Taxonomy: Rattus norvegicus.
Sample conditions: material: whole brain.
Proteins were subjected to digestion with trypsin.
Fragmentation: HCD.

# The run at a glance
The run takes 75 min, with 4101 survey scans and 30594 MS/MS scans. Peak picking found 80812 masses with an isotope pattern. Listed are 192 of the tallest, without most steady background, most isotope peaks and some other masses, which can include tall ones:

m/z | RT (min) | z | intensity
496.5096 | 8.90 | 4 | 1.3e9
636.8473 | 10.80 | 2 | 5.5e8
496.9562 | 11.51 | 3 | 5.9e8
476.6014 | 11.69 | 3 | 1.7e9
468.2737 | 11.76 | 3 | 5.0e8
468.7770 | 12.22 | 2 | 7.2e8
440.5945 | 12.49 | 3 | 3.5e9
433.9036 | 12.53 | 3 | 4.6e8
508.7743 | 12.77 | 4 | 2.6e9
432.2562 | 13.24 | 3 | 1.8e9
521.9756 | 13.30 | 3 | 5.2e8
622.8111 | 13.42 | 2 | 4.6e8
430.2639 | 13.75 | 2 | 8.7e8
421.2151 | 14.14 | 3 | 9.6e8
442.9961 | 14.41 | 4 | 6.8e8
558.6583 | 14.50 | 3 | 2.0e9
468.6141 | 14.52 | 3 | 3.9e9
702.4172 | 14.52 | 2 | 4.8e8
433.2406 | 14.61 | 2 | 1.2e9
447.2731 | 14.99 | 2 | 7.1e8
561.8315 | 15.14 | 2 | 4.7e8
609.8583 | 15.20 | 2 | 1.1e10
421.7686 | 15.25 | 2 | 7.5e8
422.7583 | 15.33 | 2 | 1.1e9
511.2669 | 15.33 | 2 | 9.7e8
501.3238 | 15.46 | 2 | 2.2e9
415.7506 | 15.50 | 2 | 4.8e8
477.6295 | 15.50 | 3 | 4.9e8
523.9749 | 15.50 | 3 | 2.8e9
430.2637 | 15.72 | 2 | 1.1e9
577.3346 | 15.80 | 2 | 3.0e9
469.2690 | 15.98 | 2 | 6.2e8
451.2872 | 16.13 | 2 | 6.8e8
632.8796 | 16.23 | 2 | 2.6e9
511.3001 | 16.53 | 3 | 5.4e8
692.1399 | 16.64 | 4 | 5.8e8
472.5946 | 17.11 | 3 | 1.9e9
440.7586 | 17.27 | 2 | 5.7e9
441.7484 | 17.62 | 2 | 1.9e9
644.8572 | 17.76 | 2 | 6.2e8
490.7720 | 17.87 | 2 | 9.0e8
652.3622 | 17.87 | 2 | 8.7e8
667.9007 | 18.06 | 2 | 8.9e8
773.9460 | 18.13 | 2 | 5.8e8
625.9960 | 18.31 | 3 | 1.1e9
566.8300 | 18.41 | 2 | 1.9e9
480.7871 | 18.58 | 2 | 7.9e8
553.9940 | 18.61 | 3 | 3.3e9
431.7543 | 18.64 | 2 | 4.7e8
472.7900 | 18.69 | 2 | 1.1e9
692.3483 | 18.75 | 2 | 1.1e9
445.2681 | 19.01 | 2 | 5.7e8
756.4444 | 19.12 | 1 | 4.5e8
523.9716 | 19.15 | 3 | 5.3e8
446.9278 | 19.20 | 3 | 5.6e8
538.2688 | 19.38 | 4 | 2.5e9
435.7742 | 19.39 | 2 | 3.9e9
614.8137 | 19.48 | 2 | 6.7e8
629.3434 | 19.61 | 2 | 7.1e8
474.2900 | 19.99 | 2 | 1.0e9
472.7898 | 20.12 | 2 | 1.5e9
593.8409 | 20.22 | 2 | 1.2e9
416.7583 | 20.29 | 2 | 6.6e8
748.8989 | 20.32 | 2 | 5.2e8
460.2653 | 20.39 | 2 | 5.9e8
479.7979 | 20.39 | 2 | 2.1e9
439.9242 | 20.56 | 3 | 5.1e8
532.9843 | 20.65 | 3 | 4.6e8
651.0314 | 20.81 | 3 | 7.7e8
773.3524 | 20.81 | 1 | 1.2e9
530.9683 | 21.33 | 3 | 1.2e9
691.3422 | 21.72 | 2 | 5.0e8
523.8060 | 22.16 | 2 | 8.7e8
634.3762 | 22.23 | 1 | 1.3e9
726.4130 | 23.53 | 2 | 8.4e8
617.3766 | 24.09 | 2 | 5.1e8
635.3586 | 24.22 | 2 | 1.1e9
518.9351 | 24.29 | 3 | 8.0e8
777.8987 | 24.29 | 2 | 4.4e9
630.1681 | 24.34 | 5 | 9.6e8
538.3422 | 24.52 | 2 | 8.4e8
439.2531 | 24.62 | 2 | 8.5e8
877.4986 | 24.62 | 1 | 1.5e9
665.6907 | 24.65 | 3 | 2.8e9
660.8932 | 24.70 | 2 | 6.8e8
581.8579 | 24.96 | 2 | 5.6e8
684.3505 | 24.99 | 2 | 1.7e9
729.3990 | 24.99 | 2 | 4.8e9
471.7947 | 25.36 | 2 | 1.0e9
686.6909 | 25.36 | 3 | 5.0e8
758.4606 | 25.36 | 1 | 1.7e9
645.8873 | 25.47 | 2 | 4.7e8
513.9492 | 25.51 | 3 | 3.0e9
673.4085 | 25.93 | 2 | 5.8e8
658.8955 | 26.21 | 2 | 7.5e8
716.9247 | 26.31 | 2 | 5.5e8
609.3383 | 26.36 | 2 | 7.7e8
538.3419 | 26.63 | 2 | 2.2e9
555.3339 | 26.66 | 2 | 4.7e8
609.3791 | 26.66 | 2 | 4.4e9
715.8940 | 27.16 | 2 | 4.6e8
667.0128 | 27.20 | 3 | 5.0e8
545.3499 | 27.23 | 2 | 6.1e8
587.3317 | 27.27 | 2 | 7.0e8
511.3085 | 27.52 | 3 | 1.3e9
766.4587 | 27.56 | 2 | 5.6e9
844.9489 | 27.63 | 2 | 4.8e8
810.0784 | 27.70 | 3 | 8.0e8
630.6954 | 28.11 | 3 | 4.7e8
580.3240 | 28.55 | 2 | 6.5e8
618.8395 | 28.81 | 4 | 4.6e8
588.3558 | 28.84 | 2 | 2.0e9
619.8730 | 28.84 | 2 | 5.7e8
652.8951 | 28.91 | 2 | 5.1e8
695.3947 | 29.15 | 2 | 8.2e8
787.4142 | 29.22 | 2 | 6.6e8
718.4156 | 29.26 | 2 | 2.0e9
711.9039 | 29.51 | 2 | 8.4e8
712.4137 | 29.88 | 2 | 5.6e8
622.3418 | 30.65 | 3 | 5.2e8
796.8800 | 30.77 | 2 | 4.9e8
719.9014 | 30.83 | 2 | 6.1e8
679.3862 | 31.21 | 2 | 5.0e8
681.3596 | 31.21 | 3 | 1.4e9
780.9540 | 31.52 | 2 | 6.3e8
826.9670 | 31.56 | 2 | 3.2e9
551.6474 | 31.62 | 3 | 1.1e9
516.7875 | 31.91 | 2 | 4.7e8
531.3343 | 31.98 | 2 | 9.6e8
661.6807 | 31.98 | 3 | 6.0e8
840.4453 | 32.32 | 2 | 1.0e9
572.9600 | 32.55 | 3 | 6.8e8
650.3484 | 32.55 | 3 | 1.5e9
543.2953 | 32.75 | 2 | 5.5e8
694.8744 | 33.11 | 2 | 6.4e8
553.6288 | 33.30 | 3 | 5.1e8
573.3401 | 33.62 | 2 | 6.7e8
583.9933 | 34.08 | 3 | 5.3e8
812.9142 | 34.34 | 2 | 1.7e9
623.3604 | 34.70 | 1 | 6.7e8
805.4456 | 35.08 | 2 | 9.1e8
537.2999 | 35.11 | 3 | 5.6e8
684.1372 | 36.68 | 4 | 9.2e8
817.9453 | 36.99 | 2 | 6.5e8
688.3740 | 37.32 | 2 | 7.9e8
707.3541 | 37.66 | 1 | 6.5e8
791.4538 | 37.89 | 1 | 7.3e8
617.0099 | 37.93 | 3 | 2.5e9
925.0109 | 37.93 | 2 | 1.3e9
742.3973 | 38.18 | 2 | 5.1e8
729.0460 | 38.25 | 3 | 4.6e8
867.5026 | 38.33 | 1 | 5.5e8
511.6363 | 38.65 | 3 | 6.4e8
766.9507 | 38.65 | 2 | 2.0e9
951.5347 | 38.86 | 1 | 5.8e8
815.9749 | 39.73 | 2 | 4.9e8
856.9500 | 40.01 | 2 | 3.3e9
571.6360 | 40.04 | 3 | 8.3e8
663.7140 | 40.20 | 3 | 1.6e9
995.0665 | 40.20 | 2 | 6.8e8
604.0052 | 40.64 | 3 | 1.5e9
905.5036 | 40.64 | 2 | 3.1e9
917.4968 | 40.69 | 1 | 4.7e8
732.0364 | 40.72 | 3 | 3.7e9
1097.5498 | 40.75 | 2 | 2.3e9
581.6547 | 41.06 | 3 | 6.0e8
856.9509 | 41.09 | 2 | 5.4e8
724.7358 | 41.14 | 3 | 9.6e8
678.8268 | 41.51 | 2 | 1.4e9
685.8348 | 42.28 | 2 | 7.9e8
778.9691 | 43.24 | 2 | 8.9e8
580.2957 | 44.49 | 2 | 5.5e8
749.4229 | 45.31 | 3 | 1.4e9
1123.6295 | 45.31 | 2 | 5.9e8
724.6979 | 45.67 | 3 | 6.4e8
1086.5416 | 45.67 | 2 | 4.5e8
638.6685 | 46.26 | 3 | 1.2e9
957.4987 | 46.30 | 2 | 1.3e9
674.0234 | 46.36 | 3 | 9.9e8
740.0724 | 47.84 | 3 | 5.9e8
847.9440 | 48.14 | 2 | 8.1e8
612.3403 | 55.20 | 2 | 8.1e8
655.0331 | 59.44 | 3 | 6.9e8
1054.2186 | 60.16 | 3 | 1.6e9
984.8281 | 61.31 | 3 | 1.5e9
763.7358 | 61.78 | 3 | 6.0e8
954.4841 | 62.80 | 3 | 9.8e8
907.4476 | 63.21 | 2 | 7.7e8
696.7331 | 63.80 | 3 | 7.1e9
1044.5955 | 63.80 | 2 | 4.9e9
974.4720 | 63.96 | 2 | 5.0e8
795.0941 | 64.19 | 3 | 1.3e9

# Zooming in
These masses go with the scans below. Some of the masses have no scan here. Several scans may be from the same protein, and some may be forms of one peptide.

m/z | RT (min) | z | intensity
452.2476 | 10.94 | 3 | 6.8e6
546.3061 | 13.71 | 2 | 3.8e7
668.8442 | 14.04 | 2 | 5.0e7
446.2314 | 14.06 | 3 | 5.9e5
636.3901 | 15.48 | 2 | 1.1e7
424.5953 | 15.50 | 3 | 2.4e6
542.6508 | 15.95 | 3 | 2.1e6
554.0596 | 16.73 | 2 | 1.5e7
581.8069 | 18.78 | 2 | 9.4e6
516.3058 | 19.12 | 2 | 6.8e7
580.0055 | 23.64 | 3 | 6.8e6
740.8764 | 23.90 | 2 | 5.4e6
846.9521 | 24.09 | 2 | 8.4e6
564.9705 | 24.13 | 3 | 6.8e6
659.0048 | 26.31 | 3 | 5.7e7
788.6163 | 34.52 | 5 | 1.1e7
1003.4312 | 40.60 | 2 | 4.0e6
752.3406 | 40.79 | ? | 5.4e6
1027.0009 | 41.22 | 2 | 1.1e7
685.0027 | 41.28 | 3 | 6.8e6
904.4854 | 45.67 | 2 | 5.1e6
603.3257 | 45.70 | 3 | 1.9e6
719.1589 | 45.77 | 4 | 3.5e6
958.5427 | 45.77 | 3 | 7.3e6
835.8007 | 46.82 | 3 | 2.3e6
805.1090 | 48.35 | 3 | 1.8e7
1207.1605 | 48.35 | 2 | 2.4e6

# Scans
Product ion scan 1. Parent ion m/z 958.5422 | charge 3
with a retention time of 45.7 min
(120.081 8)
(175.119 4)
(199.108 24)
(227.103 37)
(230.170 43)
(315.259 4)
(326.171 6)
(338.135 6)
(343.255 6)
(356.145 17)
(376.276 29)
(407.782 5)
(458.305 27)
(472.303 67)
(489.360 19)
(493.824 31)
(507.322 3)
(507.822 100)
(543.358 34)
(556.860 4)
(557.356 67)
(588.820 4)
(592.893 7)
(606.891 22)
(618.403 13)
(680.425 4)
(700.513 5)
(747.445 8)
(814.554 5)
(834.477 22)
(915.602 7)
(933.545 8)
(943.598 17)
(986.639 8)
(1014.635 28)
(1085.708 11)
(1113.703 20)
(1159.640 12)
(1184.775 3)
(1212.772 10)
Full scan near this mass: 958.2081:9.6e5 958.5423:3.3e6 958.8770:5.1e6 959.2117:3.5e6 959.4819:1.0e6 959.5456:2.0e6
Annotation:
376.276 y1 +K(tmt)
489.360 y2 +L
618.403 y3 +E
747.445 y4 +E
834.477 y5 +S
933.545 y6 +V
1159.640 y8 +PE
343.255 b1 +(tmt)-I
700.513 b2 +K(tmt)
814.554 b3 +N
407.782 b3²⁺
943.598 b4 +E
472.303 b4²⁺
1014.635 b5 +A
507.822 b5²⁺
1113.703 b6 +V
557.356 b6²⁺
1212.772 b7 +V
606.891 b7²⁺
680.425 b8²⁺ +F
315.259 a1
915.602 a4
986.639 a5
1085.708 a6
1184.775 a7
199.108 int PE-CO
227.103 int PE
326.171 int PEV
338.135 int PEE-H2O
356.145 int PEE
120.081 Imm-F
230.170 whole tag
First choice: (tmt)-IK(tmt)NEAVVFPEEPEVSEELK(tmt)
Confidence: 99%

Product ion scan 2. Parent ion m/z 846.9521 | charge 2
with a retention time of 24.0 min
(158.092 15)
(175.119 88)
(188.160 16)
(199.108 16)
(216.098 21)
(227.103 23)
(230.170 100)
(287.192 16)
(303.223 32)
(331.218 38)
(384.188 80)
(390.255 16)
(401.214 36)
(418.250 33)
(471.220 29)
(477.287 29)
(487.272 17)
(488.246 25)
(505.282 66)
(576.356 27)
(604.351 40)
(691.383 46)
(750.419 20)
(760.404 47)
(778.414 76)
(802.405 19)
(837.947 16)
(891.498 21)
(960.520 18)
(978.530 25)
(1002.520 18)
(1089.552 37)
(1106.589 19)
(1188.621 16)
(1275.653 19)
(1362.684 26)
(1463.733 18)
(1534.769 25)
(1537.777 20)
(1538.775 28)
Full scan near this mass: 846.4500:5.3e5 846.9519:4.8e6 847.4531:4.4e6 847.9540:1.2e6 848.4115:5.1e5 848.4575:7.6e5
Annotation:
175.119 y1 +R
401.214 y3 +PE
488.246 y4 +S
802.405 y7 +SQV
1002.520 y9 +SI
1089.552 y10 +S
1188.621 y11 +V
1275.653 y12 +S
1362.684 y13 +S
331.218 b1 +(tmt)-T
418.250 b2 +S
505.282 b3 +S
604.351 b4 +V
691.383 b5 +S
778.414 b6 +S
891.498 b7 +I
978.530 b8 +S
1106.589 b9 +Q
158.092 y1-NH3
384.188 y3-NH3
471.220 y4-NH3
487.272 b3-H2O
760.404 b6-H2O
960.520 b8-H2O
303.223 a1
390.255 a2
477.287 a3
576.356 a4
750.419 a6
837.947 parent-H2O²⁺
199.108 int PE-CO
216.098 int SQ
227.103 int PE
230.170 whole tag
First choice: (tmt)-TSSVSSISQVSPER
Confidence: 99%

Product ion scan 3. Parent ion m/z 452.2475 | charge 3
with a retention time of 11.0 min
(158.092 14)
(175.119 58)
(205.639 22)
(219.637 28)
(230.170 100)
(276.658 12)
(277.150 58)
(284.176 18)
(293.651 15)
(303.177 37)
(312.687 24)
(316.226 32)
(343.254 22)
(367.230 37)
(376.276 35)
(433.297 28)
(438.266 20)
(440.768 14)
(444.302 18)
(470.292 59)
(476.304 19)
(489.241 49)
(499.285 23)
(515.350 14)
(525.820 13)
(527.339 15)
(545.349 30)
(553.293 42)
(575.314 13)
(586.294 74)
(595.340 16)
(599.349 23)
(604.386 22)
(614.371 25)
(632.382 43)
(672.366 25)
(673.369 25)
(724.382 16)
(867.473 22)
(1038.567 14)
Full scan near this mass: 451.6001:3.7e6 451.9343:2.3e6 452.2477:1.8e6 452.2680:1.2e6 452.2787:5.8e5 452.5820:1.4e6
Annotation:
175.119 y1 +R
303.177 y2 +Q
489.241 y4 +GE
586.294 y5 +P
293.651 y5²⁺
343.254 b1 +(tmt)-L
444.302 b2 +T
545.349 b3 +T
632.382 b4 +S
158.092 y1-NH3
527.339 b3-H2O
614.371 b4-H2O
604.386 a4
230.170 whole tag
First choice: (tmt)-LTTSHPGEQR
Confidence: 98%

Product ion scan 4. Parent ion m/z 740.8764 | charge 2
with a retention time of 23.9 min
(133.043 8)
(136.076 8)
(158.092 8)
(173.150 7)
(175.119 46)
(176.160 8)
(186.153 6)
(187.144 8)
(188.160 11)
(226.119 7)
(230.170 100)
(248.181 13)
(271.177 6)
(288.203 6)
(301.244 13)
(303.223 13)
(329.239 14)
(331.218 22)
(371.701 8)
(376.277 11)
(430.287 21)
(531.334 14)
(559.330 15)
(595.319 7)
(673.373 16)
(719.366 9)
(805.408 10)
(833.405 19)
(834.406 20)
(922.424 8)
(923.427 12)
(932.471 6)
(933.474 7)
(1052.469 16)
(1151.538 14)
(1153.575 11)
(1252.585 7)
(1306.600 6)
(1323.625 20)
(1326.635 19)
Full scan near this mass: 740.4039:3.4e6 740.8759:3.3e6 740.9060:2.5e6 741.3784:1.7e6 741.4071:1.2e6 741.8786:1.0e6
Annotation:
175.119 y1 +R
288.203 y2 +L
922.424 y7
331.218 b1 +(tmt)-T
430.287 b2 +V
559.330 b3 +E
673.373 b4 +N
833.405 b5 +C(cam)
932.471 b6 +V
158.092 y1-NH3
271.177 y2-NH3
303.223 a1
531.334 a3
805.408 a5
133.043 Imm-C(cam)
230.170 whole tag
834.406 b5 13C
933.474 b6 13C
First choice: (tmt)-TVENC(cam)VC(cam)TLR
Confidence: 99%

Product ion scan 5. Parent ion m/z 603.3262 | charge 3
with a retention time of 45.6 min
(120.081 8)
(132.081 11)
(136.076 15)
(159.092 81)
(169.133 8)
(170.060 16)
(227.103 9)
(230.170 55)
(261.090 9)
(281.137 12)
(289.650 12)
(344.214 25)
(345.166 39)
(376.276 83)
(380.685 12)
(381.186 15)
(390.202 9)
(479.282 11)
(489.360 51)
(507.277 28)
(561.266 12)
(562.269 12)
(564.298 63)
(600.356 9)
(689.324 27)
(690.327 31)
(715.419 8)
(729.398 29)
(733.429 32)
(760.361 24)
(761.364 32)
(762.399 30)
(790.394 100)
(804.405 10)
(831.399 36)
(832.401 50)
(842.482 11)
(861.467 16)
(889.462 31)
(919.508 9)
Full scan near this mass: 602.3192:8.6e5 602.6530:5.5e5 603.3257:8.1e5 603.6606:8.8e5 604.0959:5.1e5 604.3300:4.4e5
Annotation:
376.276 y1 +K(tmt)
489.360 y2 +I
733.429 y4 +ED
919.508 y5 +W
344.214 b1 +(tmt)-N
507.277 b2 +Y
564.298 b3 +G
790.394 b5 +PE
889.462 b6 +V
715.419 y4-H2O
479.282 a2
762.399 a5
861.467 a6
227.103 int PE
136.076 Imm-Y
159.092 Imm-W
230.170 whole tag
First choice: (tmt)-NYGPEVWEDIK(tmt)
Confidence: 99%

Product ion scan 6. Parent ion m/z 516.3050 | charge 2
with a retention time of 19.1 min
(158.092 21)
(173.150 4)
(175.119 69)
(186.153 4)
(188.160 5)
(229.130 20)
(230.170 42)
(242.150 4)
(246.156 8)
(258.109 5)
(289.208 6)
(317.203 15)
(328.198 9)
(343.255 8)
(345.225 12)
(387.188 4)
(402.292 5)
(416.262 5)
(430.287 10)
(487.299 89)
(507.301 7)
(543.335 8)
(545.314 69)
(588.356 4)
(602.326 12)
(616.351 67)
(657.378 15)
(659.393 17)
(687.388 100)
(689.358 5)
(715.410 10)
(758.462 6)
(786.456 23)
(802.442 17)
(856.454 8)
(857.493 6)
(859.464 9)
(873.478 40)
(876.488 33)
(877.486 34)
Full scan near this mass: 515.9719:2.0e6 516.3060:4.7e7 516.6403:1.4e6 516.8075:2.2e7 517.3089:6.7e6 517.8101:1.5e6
Annotation:
175.119 y1 +R
246.156 y2 +A
345.225 y3 +V
416.262 y4 +A
487.299 y5 +A
602.326 y6 +D
715.410 y7 +L
317.203 b1 +(tmt)-S
430.287 b2 +L
545.314 b3 +D
616.351 b4 +A
687.388 b5 +A
786.456 b6 +V
857.493 b7 +A
158.092 y1-NH3
229.130 y2-NH3
328.198 y3-NH3
289.208 a1
402.292 a2
588.356 a4
659.393 a5
758.462 a6
507.301 parent-H2O²⁺
242.150 int AAV
258.109 int DAA
230.170 whole tag
First choice: (tmt)-SLDAAVAR
Confidence: 99%

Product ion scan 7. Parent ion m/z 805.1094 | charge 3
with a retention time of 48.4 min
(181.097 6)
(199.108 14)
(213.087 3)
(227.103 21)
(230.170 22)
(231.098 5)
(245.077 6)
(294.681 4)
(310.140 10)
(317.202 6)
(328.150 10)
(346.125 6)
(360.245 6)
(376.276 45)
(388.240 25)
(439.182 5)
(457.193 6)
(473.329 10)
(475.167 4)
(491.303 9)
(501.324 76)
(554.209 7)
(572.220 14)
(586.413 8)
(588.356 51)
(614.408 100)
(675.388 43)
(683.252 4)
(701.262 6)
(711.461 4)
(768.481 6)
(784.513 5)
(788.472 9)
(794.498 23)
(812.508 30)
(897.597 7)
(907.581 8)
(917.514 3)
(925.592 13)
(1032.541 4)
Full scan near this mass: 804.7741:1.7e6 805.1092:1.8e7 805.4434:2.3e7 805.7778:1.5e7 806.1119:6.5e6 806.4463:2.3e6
Annotation:
376.276 y1 +K(tmt)
491.303 y2 +D
588.356 y3 +P
294.681 y3²⁺
675.388 y4 +S
788.472 y5 +I
917.514 y6 +E
1032.541 y7 +D
317.202 b1 +(tmt)-S
388.240 b2 +A
501.324 b3 +L
614.408 b4 +L
711.461 b5 +P
812.508 b6 +T
925.592 b7 +I
794.498 b6-H2O
907.581 b7-H2O
360.245 a2
473.329 a3
586.413 a4
784.513 a6
897.597 a7
181.097 int PT-H2O
199.108 int PT
213.087 int PD
227.103 int PE
231.098 int ET
245.077 int ED
310.140 int PET-H2O
328.150 int PET
346.125 int TED
457.193 int PETE
475.167 int ETED
572.220 int PETED
701.262 int PETEDE
230.170 whole tag
First choice: (tmt)-SALLPTIPETEDEISPDK(tmt)
Confidence: 99%

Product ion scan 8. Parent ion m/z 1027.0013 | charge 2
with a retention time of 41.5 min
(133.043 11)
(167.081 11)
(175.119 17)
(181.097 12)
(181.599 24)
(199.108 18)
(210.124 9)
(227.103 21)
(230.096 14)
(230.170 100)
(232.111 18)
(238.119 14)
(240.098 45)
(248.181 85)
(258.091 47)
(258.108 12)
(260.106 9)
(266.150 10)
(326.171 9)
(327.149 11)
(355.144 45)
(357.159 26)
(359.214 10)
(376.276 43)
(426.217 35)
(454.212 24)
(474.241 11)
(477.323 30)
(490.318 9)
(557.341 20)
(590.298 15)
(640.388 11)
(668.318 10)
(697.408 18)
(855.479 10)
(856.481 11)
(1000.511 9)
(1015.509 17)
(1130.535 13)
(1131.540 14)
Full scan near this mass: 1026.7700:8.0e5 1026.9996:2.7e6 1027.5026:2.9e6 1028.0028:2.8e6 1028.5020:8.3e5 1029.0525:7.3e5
Annotation:
376.276 y1 +K(tmt)
477.323 y2 +T
640.388 y3 +Y
697.408 y4 +G
855.479 y6 +GT
1015.509 y7 +C(cam)
1130.535 y8 +D
258.108 b3 +(ac)-AGS
240.098 b3-H2O
355.144 int PPC(cam)
357.159 int PC(cam)V
454.212 int PPC(cam)V
133.043 Imm-C(cam)
230.170 whole tag
1131.540 y8 13C
First choice: (ac)-AGSLPPC(cam)VVDC(cam)GTGYTK(tmt)
Confidence: 99%

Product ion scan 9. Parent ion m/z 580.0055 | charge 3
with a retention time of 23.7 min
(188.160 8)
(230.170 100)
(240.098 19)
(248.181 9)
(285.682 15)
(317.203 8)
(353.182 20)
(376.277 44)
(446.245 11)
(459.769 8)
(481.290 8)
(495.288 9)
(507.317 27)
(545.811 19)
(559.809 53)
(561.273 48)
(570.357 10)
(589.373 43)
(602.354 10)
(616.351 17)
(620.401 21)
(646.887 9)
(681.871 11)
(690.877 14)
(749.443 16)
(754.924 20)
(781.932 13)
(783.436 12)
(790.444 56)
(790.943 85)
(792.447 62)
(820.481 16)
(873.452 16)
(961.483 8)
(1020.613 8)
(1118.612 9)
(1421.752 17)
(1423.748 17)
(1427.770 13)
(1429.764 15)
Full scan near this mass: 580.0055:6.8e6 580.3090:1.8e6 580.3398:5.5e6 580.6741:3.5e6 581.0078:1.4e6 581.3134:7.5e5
Annotation:
376.277 y1 +K(tmt)
507.317 y2 +M
620.401 y3 +I
749.443 y4 +E
820.481 y5 +A
589.373 y6²⁺ +K(tmt)
646.887 y7²⁺ +D
317.203 b1 +(tmt)-S
446.245 b2 +E
561.273 b3 +D
459.769 b4²⁺ +K(tmt)
495.288 b5²⁺ +A
1118.612 b6 +E
559.809 b6²⁺
616.351 b7²⁺ +I
681.871 b8²⁺ +M
230.170 whole tag
First choice: (tmt)-SEDK(tmt)AEIMK(tmt)
Confidence: 99%

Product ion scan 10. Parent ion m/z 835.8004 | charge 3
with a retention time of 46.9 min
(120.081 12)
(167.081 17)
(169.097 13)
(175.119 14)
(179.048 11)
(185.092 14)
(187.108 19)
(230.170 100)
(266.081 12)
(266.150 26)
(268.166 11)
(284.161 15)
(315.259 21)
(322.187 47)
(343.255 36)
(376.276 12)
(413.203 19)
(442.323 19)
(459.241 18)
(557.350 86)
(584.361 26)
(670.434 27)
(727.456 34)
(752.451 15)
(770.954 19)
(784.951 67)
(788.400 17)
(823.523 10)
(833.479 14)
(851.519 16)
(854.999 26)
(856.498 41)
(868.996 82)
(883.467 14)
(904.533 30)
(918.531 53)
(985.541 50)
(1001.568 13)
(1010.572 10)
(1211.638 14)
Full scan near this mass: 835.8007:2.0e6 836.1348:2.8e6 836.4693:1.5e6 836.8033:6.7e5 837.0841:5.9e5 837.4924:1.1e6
Annotation:
187.108 y2 +AP
343.255 b1 +(tmt)-I
442.323 b2 +V
557.350 b3 +D
670.434 b4 +L
727.456 b5 +G
856.498 b6 +E
985.541 b7 +E
1211.638 b9 +PE
784.951 b10²⁺ +K(tmt)
833.479 b11²⁺ +P
868.996 b12²⁺ +A
918.531 b13²⁺ +V
1010.572 b15²⁺ +PS
169.097 y2-H2O
1001.568 b15-H2O²⁺
315.259 a1
167.081 int PS-H2O
185.092 int PS
266.150 int VPS-H2O
268.166 int PAV
284.161 int VPS
413.203 int PSVE
584.361 int PEK(tmt)
752.451 int PEK(tmt)PA
851.519 int PEK(tmt)PAV
230.170 whole tag
First choice: (tmt)-IVDLGEEPEK(tmt)PAVPSVEAAP
Confidence: 99%

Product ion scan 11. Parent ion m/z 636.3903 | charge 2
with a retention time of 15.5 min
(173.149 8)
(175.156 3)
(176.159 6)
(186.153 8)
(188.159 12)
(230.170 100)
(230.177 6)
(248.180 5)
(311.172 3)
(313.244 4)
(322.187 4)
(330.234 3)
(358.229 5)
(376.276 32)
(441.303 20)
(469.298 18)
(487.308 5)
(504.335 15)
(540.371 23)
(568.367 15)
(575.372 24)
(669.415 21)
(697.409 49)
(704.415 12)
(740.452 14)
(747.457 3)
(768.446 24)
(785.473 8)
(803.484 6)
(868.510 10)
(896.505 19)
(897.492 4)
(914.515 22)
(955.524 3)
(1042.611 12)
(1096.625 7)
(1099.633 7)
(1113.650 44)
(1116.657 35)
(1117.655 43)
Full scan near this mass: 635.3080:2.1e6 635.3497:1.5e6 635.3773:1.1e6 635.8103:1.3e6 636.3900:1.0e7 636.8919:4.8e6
Annotation:
376.276 y1 +K(tmt)
504.335 y2 +Q
575.372 y3 +A
704.415 y4 +E
568.367 b4
697.409 b5 +E
768.446 b6 +A
896.505 b7 +Q
487.308 y2-NH3
540.371 a4
669.415 a5
740.452 a6
868.510 a7
230.170 whole tag
First choice: (tmt)-GLAPEAQK(tmt)
Confidence: 90%

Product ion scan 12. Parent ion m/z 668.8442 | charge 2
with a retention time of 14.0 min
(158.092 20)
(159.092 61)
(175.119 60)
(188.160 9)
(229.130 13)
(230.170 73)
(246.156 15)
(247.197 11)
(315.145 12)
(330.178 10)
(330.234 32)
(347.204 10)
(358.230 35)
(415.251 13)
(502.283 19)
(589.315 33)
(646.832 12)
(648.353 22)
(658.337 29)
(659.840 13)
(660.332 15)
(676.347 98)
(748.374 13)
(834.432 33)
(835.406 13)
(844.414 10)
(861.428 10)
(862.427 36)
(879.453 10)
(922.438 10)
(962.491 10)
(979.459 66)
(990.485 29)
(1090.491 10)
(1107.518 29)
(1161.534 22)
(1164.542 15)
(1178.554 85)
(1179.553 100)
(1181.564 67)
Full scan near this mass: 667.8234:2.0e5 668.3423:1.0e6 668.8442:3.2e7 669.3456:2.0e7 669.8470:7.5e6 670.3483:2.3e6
Annotation:
175.119 y1 +R
246.156 y2 +A
347.204 y3 +T
748.374 y6 +SWQ
835.406 y7 +S
922.438 y8 +S
979.459 y9 +G
358.230 b1 +(tmt)-Q
415.251 b2 +G
502.283 b3 +S
589.315 b4 +S
676.347 b5 +S
862.427 b6 +W
990.485 b7 +Q
158.092 y1-NH3
229.130 y2-NH3
330.178 y3-NH3
658.337 b5-H2O
844.414 b6-H2O
330.234 a1
648.353 a5
834.432 a6
962.491 a7
659.840 parent-H2O²⁺
660.332 parent-NH3²⁺
315.145 int WQ
159.092 Imm-W
230.170 whole tag
First choice: (tmt)-QGSSSWQTAR
Confidence: 99%

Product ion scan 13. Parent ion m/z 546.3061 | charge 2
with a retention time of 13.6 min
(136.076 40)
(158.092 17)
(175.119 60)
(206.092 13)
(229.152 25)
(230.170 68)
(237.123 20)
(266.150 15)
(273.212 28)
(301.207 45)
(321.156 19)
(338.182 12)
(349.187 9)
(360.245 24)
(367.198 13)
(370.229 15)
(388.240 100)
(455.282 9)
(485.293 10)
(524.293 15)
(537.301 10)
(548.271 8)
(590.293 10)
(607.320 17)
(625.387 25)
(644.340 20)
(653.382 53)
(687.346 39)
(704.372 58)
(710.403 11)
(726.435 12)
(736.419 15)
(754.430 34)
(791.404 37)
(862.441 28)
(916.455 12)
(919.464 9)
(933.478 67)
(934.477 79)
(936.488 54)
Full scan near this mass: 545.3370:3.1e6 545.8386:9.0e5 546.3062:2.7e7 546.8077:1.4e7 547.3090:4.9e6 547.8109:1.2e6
Annotation:
175.119 y1 +R
338.182 y2 +Y
607.320 y5 +PAT
704.372 y6 +P
791.404 y7 +S
301.207 b1 +(tmt)-A
388.240 b2 +S
485.293 b3 +P
653.382 b5 +PA
754.430 b6 +T
158.092 y1-NH3
321.156 y2-NH3
590.293 y5-NH3
687.346 y6-NH3
370.229 b2-H2O
736.419 b6-H2O
273.212 a1
360.245 a2
625.387 a5
726.435 a6
537.301 parent-H2O²⁺
266.150 int PPA
367.198 int PPAT
136.076 Imm-Y
230.170 whole tag
First choice: (tmt)-ASPPATYR
Confidence: 99%

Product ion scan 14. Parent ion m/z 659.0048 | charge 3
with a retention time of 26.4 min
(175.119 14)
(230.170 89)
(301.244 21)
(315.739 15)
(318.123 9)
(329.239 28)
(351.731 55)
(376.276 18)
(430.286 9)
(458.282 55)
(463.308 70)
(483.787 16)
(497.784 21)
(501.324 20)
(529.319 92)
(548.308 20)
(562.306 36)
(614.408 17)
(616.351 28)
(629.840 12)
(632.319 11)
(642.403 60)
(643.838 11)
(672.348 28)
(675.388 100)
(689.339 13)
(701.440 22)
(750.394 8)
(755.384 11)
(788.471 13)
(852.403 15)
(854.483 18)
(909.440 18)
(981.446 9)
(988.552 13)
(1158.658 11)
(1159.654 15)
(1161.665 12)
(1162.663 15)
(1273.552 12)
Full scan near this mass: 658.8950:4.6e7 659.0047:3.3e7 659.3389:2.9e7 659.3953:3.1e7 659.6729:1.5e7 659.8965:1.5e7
Annotation:
175.119 y1 +R
632.319 y5
689.339 y6 +G
852.403 y7 +Y
981.446 y8 +E
1273.552 y10 +YE
351.731 b2²⁺ +(tmt)-K(tmt)D
497.784 b4²⁺ +YE
562.306 b5²⁺ +E
643.838 b6²⁺ +Y
672.348 b7²⁺ +G
318.123 y2-NH3
755.384 b9-H2O²⁺
230.170 whole tag
First choice: (tmt)-K(tmt)DYEEYGPSIC(cam)R
Confidence: 99%

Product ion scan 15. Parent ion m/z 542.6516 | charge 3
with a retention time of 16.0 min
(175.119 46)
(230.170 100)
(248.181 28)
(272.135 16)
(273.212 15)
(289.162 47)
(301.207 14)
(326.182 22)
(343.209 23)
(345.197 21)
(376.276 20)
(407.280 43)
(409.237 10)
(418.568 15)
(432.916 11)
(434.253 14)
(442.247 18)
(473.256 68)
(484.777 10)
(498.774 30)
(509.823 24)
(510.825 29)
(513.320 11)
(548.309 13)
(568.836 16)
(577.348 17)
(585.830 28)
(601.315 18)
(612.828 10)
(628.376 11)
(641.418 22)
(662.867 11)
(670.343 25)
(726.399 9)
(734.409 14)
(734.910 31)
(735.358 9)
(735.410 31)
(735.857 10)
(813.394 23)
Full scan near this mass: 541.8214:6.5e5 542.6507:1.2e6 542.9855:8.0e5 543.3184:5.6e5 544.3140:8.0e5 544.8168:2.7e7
Annotation:
175.119 y1 +R
343.209 y3 +PA
407.280 y5²⁺ +K(tmt)I
513.320 y7²⁺ +PD
577.348 y8²⁺ +Q
301.207 b1 +(tmt)-A
473.256 b3 +GD
601.315 b4 +Q
813.394 b6 +PD
585.830 b7²⁺ +K(tmt)
326.182 y3-NH3
568.836 y8-NH3²⁺
273.212 a1
230.170 whole tag
First choice: (tmt)-AGDQPDK(tmt)IPAR
Confidence: 99%

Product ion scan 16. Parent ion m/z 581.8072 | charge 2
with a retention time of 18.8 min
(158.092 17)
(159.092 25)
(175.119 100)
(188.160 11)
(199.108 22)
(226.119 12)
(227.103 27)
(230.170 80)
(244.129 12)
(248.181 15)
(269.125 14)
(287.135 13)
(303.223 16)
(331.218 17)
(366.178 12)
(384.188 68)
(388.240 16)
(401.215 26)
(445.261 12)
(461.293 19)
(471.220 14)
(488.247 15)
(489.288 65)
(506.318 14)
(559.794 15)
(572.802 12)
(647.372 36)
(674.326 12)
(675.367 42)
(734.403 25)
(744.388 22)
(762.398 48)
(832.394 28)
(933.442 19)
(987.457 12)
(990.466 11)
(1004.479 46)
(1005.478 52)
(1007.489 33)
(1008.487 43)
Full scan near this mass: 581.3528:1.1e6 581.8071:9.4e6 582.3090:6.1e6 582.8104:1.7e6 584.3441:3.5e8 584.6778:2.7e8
Annotation:
175.119 y1 +R
401.215 y3 +PE
488.247 y4 +S
674.326 y5 +W
832.394 y7 +GT
331.218 b1 +(tmt)-T
388.240 b2 +G
489.288 b3 +T
675.367 b4 +W
762.398 b5 +S
158.092 y1-NH3
287.135 y2-NH3
384.188 y3-NH3
471.220 y4-NH3
744.388 b5-H2O
303.223 a1
461.293 a3
647.372 a4
734.403 a5
572.802 parent-H2O²⁺
199.108 int PE-CO
227.103 int PE
159.092 Imm-W
230.170 whole tag
First choice: (tmt)-TGTWSPER
Confidence: 99%

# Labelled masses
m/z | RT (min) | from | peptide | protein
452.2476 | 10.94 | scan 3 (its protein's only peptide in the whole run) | (tmt)-LTTSHPGEQR | Armc9 (rests on one peptide)
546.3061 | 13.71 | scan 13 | (tmt)-ASPPATYR | Cntn2
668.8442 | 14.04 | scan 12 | (tmt)-QGSSSWQTAR | Cntn2
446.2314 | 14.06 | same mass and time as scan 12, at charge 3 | (tmt)-QGSSSWQTAR | Cntn2
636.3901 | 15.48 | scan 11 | (tmt)-GLAPEAQK(tmt) | Mlip
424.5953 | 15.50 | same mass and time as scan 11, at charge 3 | (tmt)-GLAPEAQK(tmt) | Mlip
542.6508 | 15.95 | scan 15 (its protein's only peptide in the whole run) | (tmt)-AGDQPDK(tmt)IPAR | Usp54 (rests on one peptide)
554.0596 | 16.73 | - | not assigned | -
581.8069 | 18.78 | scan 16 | (tmt)-TGTWSPER | Cacna1a
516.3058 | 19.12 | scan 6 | (tmt)-SLDAAVAR | Pi4ka
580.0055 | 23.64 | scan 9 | (tmt)-SEDK(tmt)AEIMK(tmt) | Rbm26
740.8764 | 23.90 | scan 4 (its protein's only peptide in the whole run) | (tmt)-TVENC(cam)VC(cam)TLR | Pkp4 (rests on one peptide)
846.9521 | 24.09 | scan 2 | (tmt)-TSSVSSISQVSPER | Pi4ka
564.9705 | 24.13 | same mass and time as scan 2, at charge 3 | (tmt)-TSSVSSISQVSPER | Pi4ka
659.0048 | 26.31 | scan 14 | (tmt)-K(tmt)DYEEYGPSIC(cam)R | Actr3b
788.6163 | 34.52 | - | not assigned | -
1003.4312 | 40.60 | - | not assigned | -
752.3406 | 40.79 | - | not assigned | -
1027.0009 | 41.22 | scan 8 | (ac)-AGSLPPC(cam)VVDC(cam)GTGYTK(tmt) | Actr3b
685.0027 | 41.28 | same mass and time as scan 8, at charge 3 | (ac)-AGSLPPC(cam)VVDC(cam)GTGYTK(tmt) | Actr3b
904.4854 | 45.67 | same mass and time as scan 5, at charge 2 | (tmt)-NYGPEVWEDIK(tmt) | Gucy1b1
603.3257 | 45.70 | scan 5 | (tmt)-NYGPEVWEDIK(tmt) | Gucy1b1
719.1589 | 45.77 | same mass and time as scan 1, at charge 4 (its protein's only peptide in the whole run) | (tmt)-IK(tmt)NEAVVFPEEPEVSEELK(tmt) | Camkk1 (rests on one peptide)
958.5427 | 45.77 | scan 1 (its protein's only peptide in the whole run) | (tmt)-IK(tmt)NEAVVFPEEPEVSEELK(tmt) | Camkk1 (rests on one peptide)
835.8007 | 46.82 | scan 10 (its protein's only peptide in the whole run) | (tmt)-IVDLGEEPEK(tmt)PAVPSVEAAP | RCG35008 (A6HFC5) (rests on one peptide)
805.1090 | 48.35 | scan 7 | (tmt)-SALLPTIPETEDEISPDK(tmt) | Crbn
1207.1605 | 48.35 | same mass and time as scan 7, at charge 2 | (tmt)-SALLPTIPETEDEISPDK(tmt) | Crbn

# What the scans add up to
- Scans 2 and 6: 2 peptides of Phosphatidylinositol 4-kinase alpha (Pi4ka, O08662). These scans cover residues 249-262 and 341-348 of its 2096 residues.
- Scans 8 and 14: 2 peptides of Actin related protein 3B (Actr3b, A0A8I6GL35). These scans cover residues 2-18 and 398-409 of its 418 residues.
- Scans 12 and 13: 2 peptides of Contactin-2 (Cntn2, P22063). These scans cover residues 67-74 and 755-764 of its 1040 residues.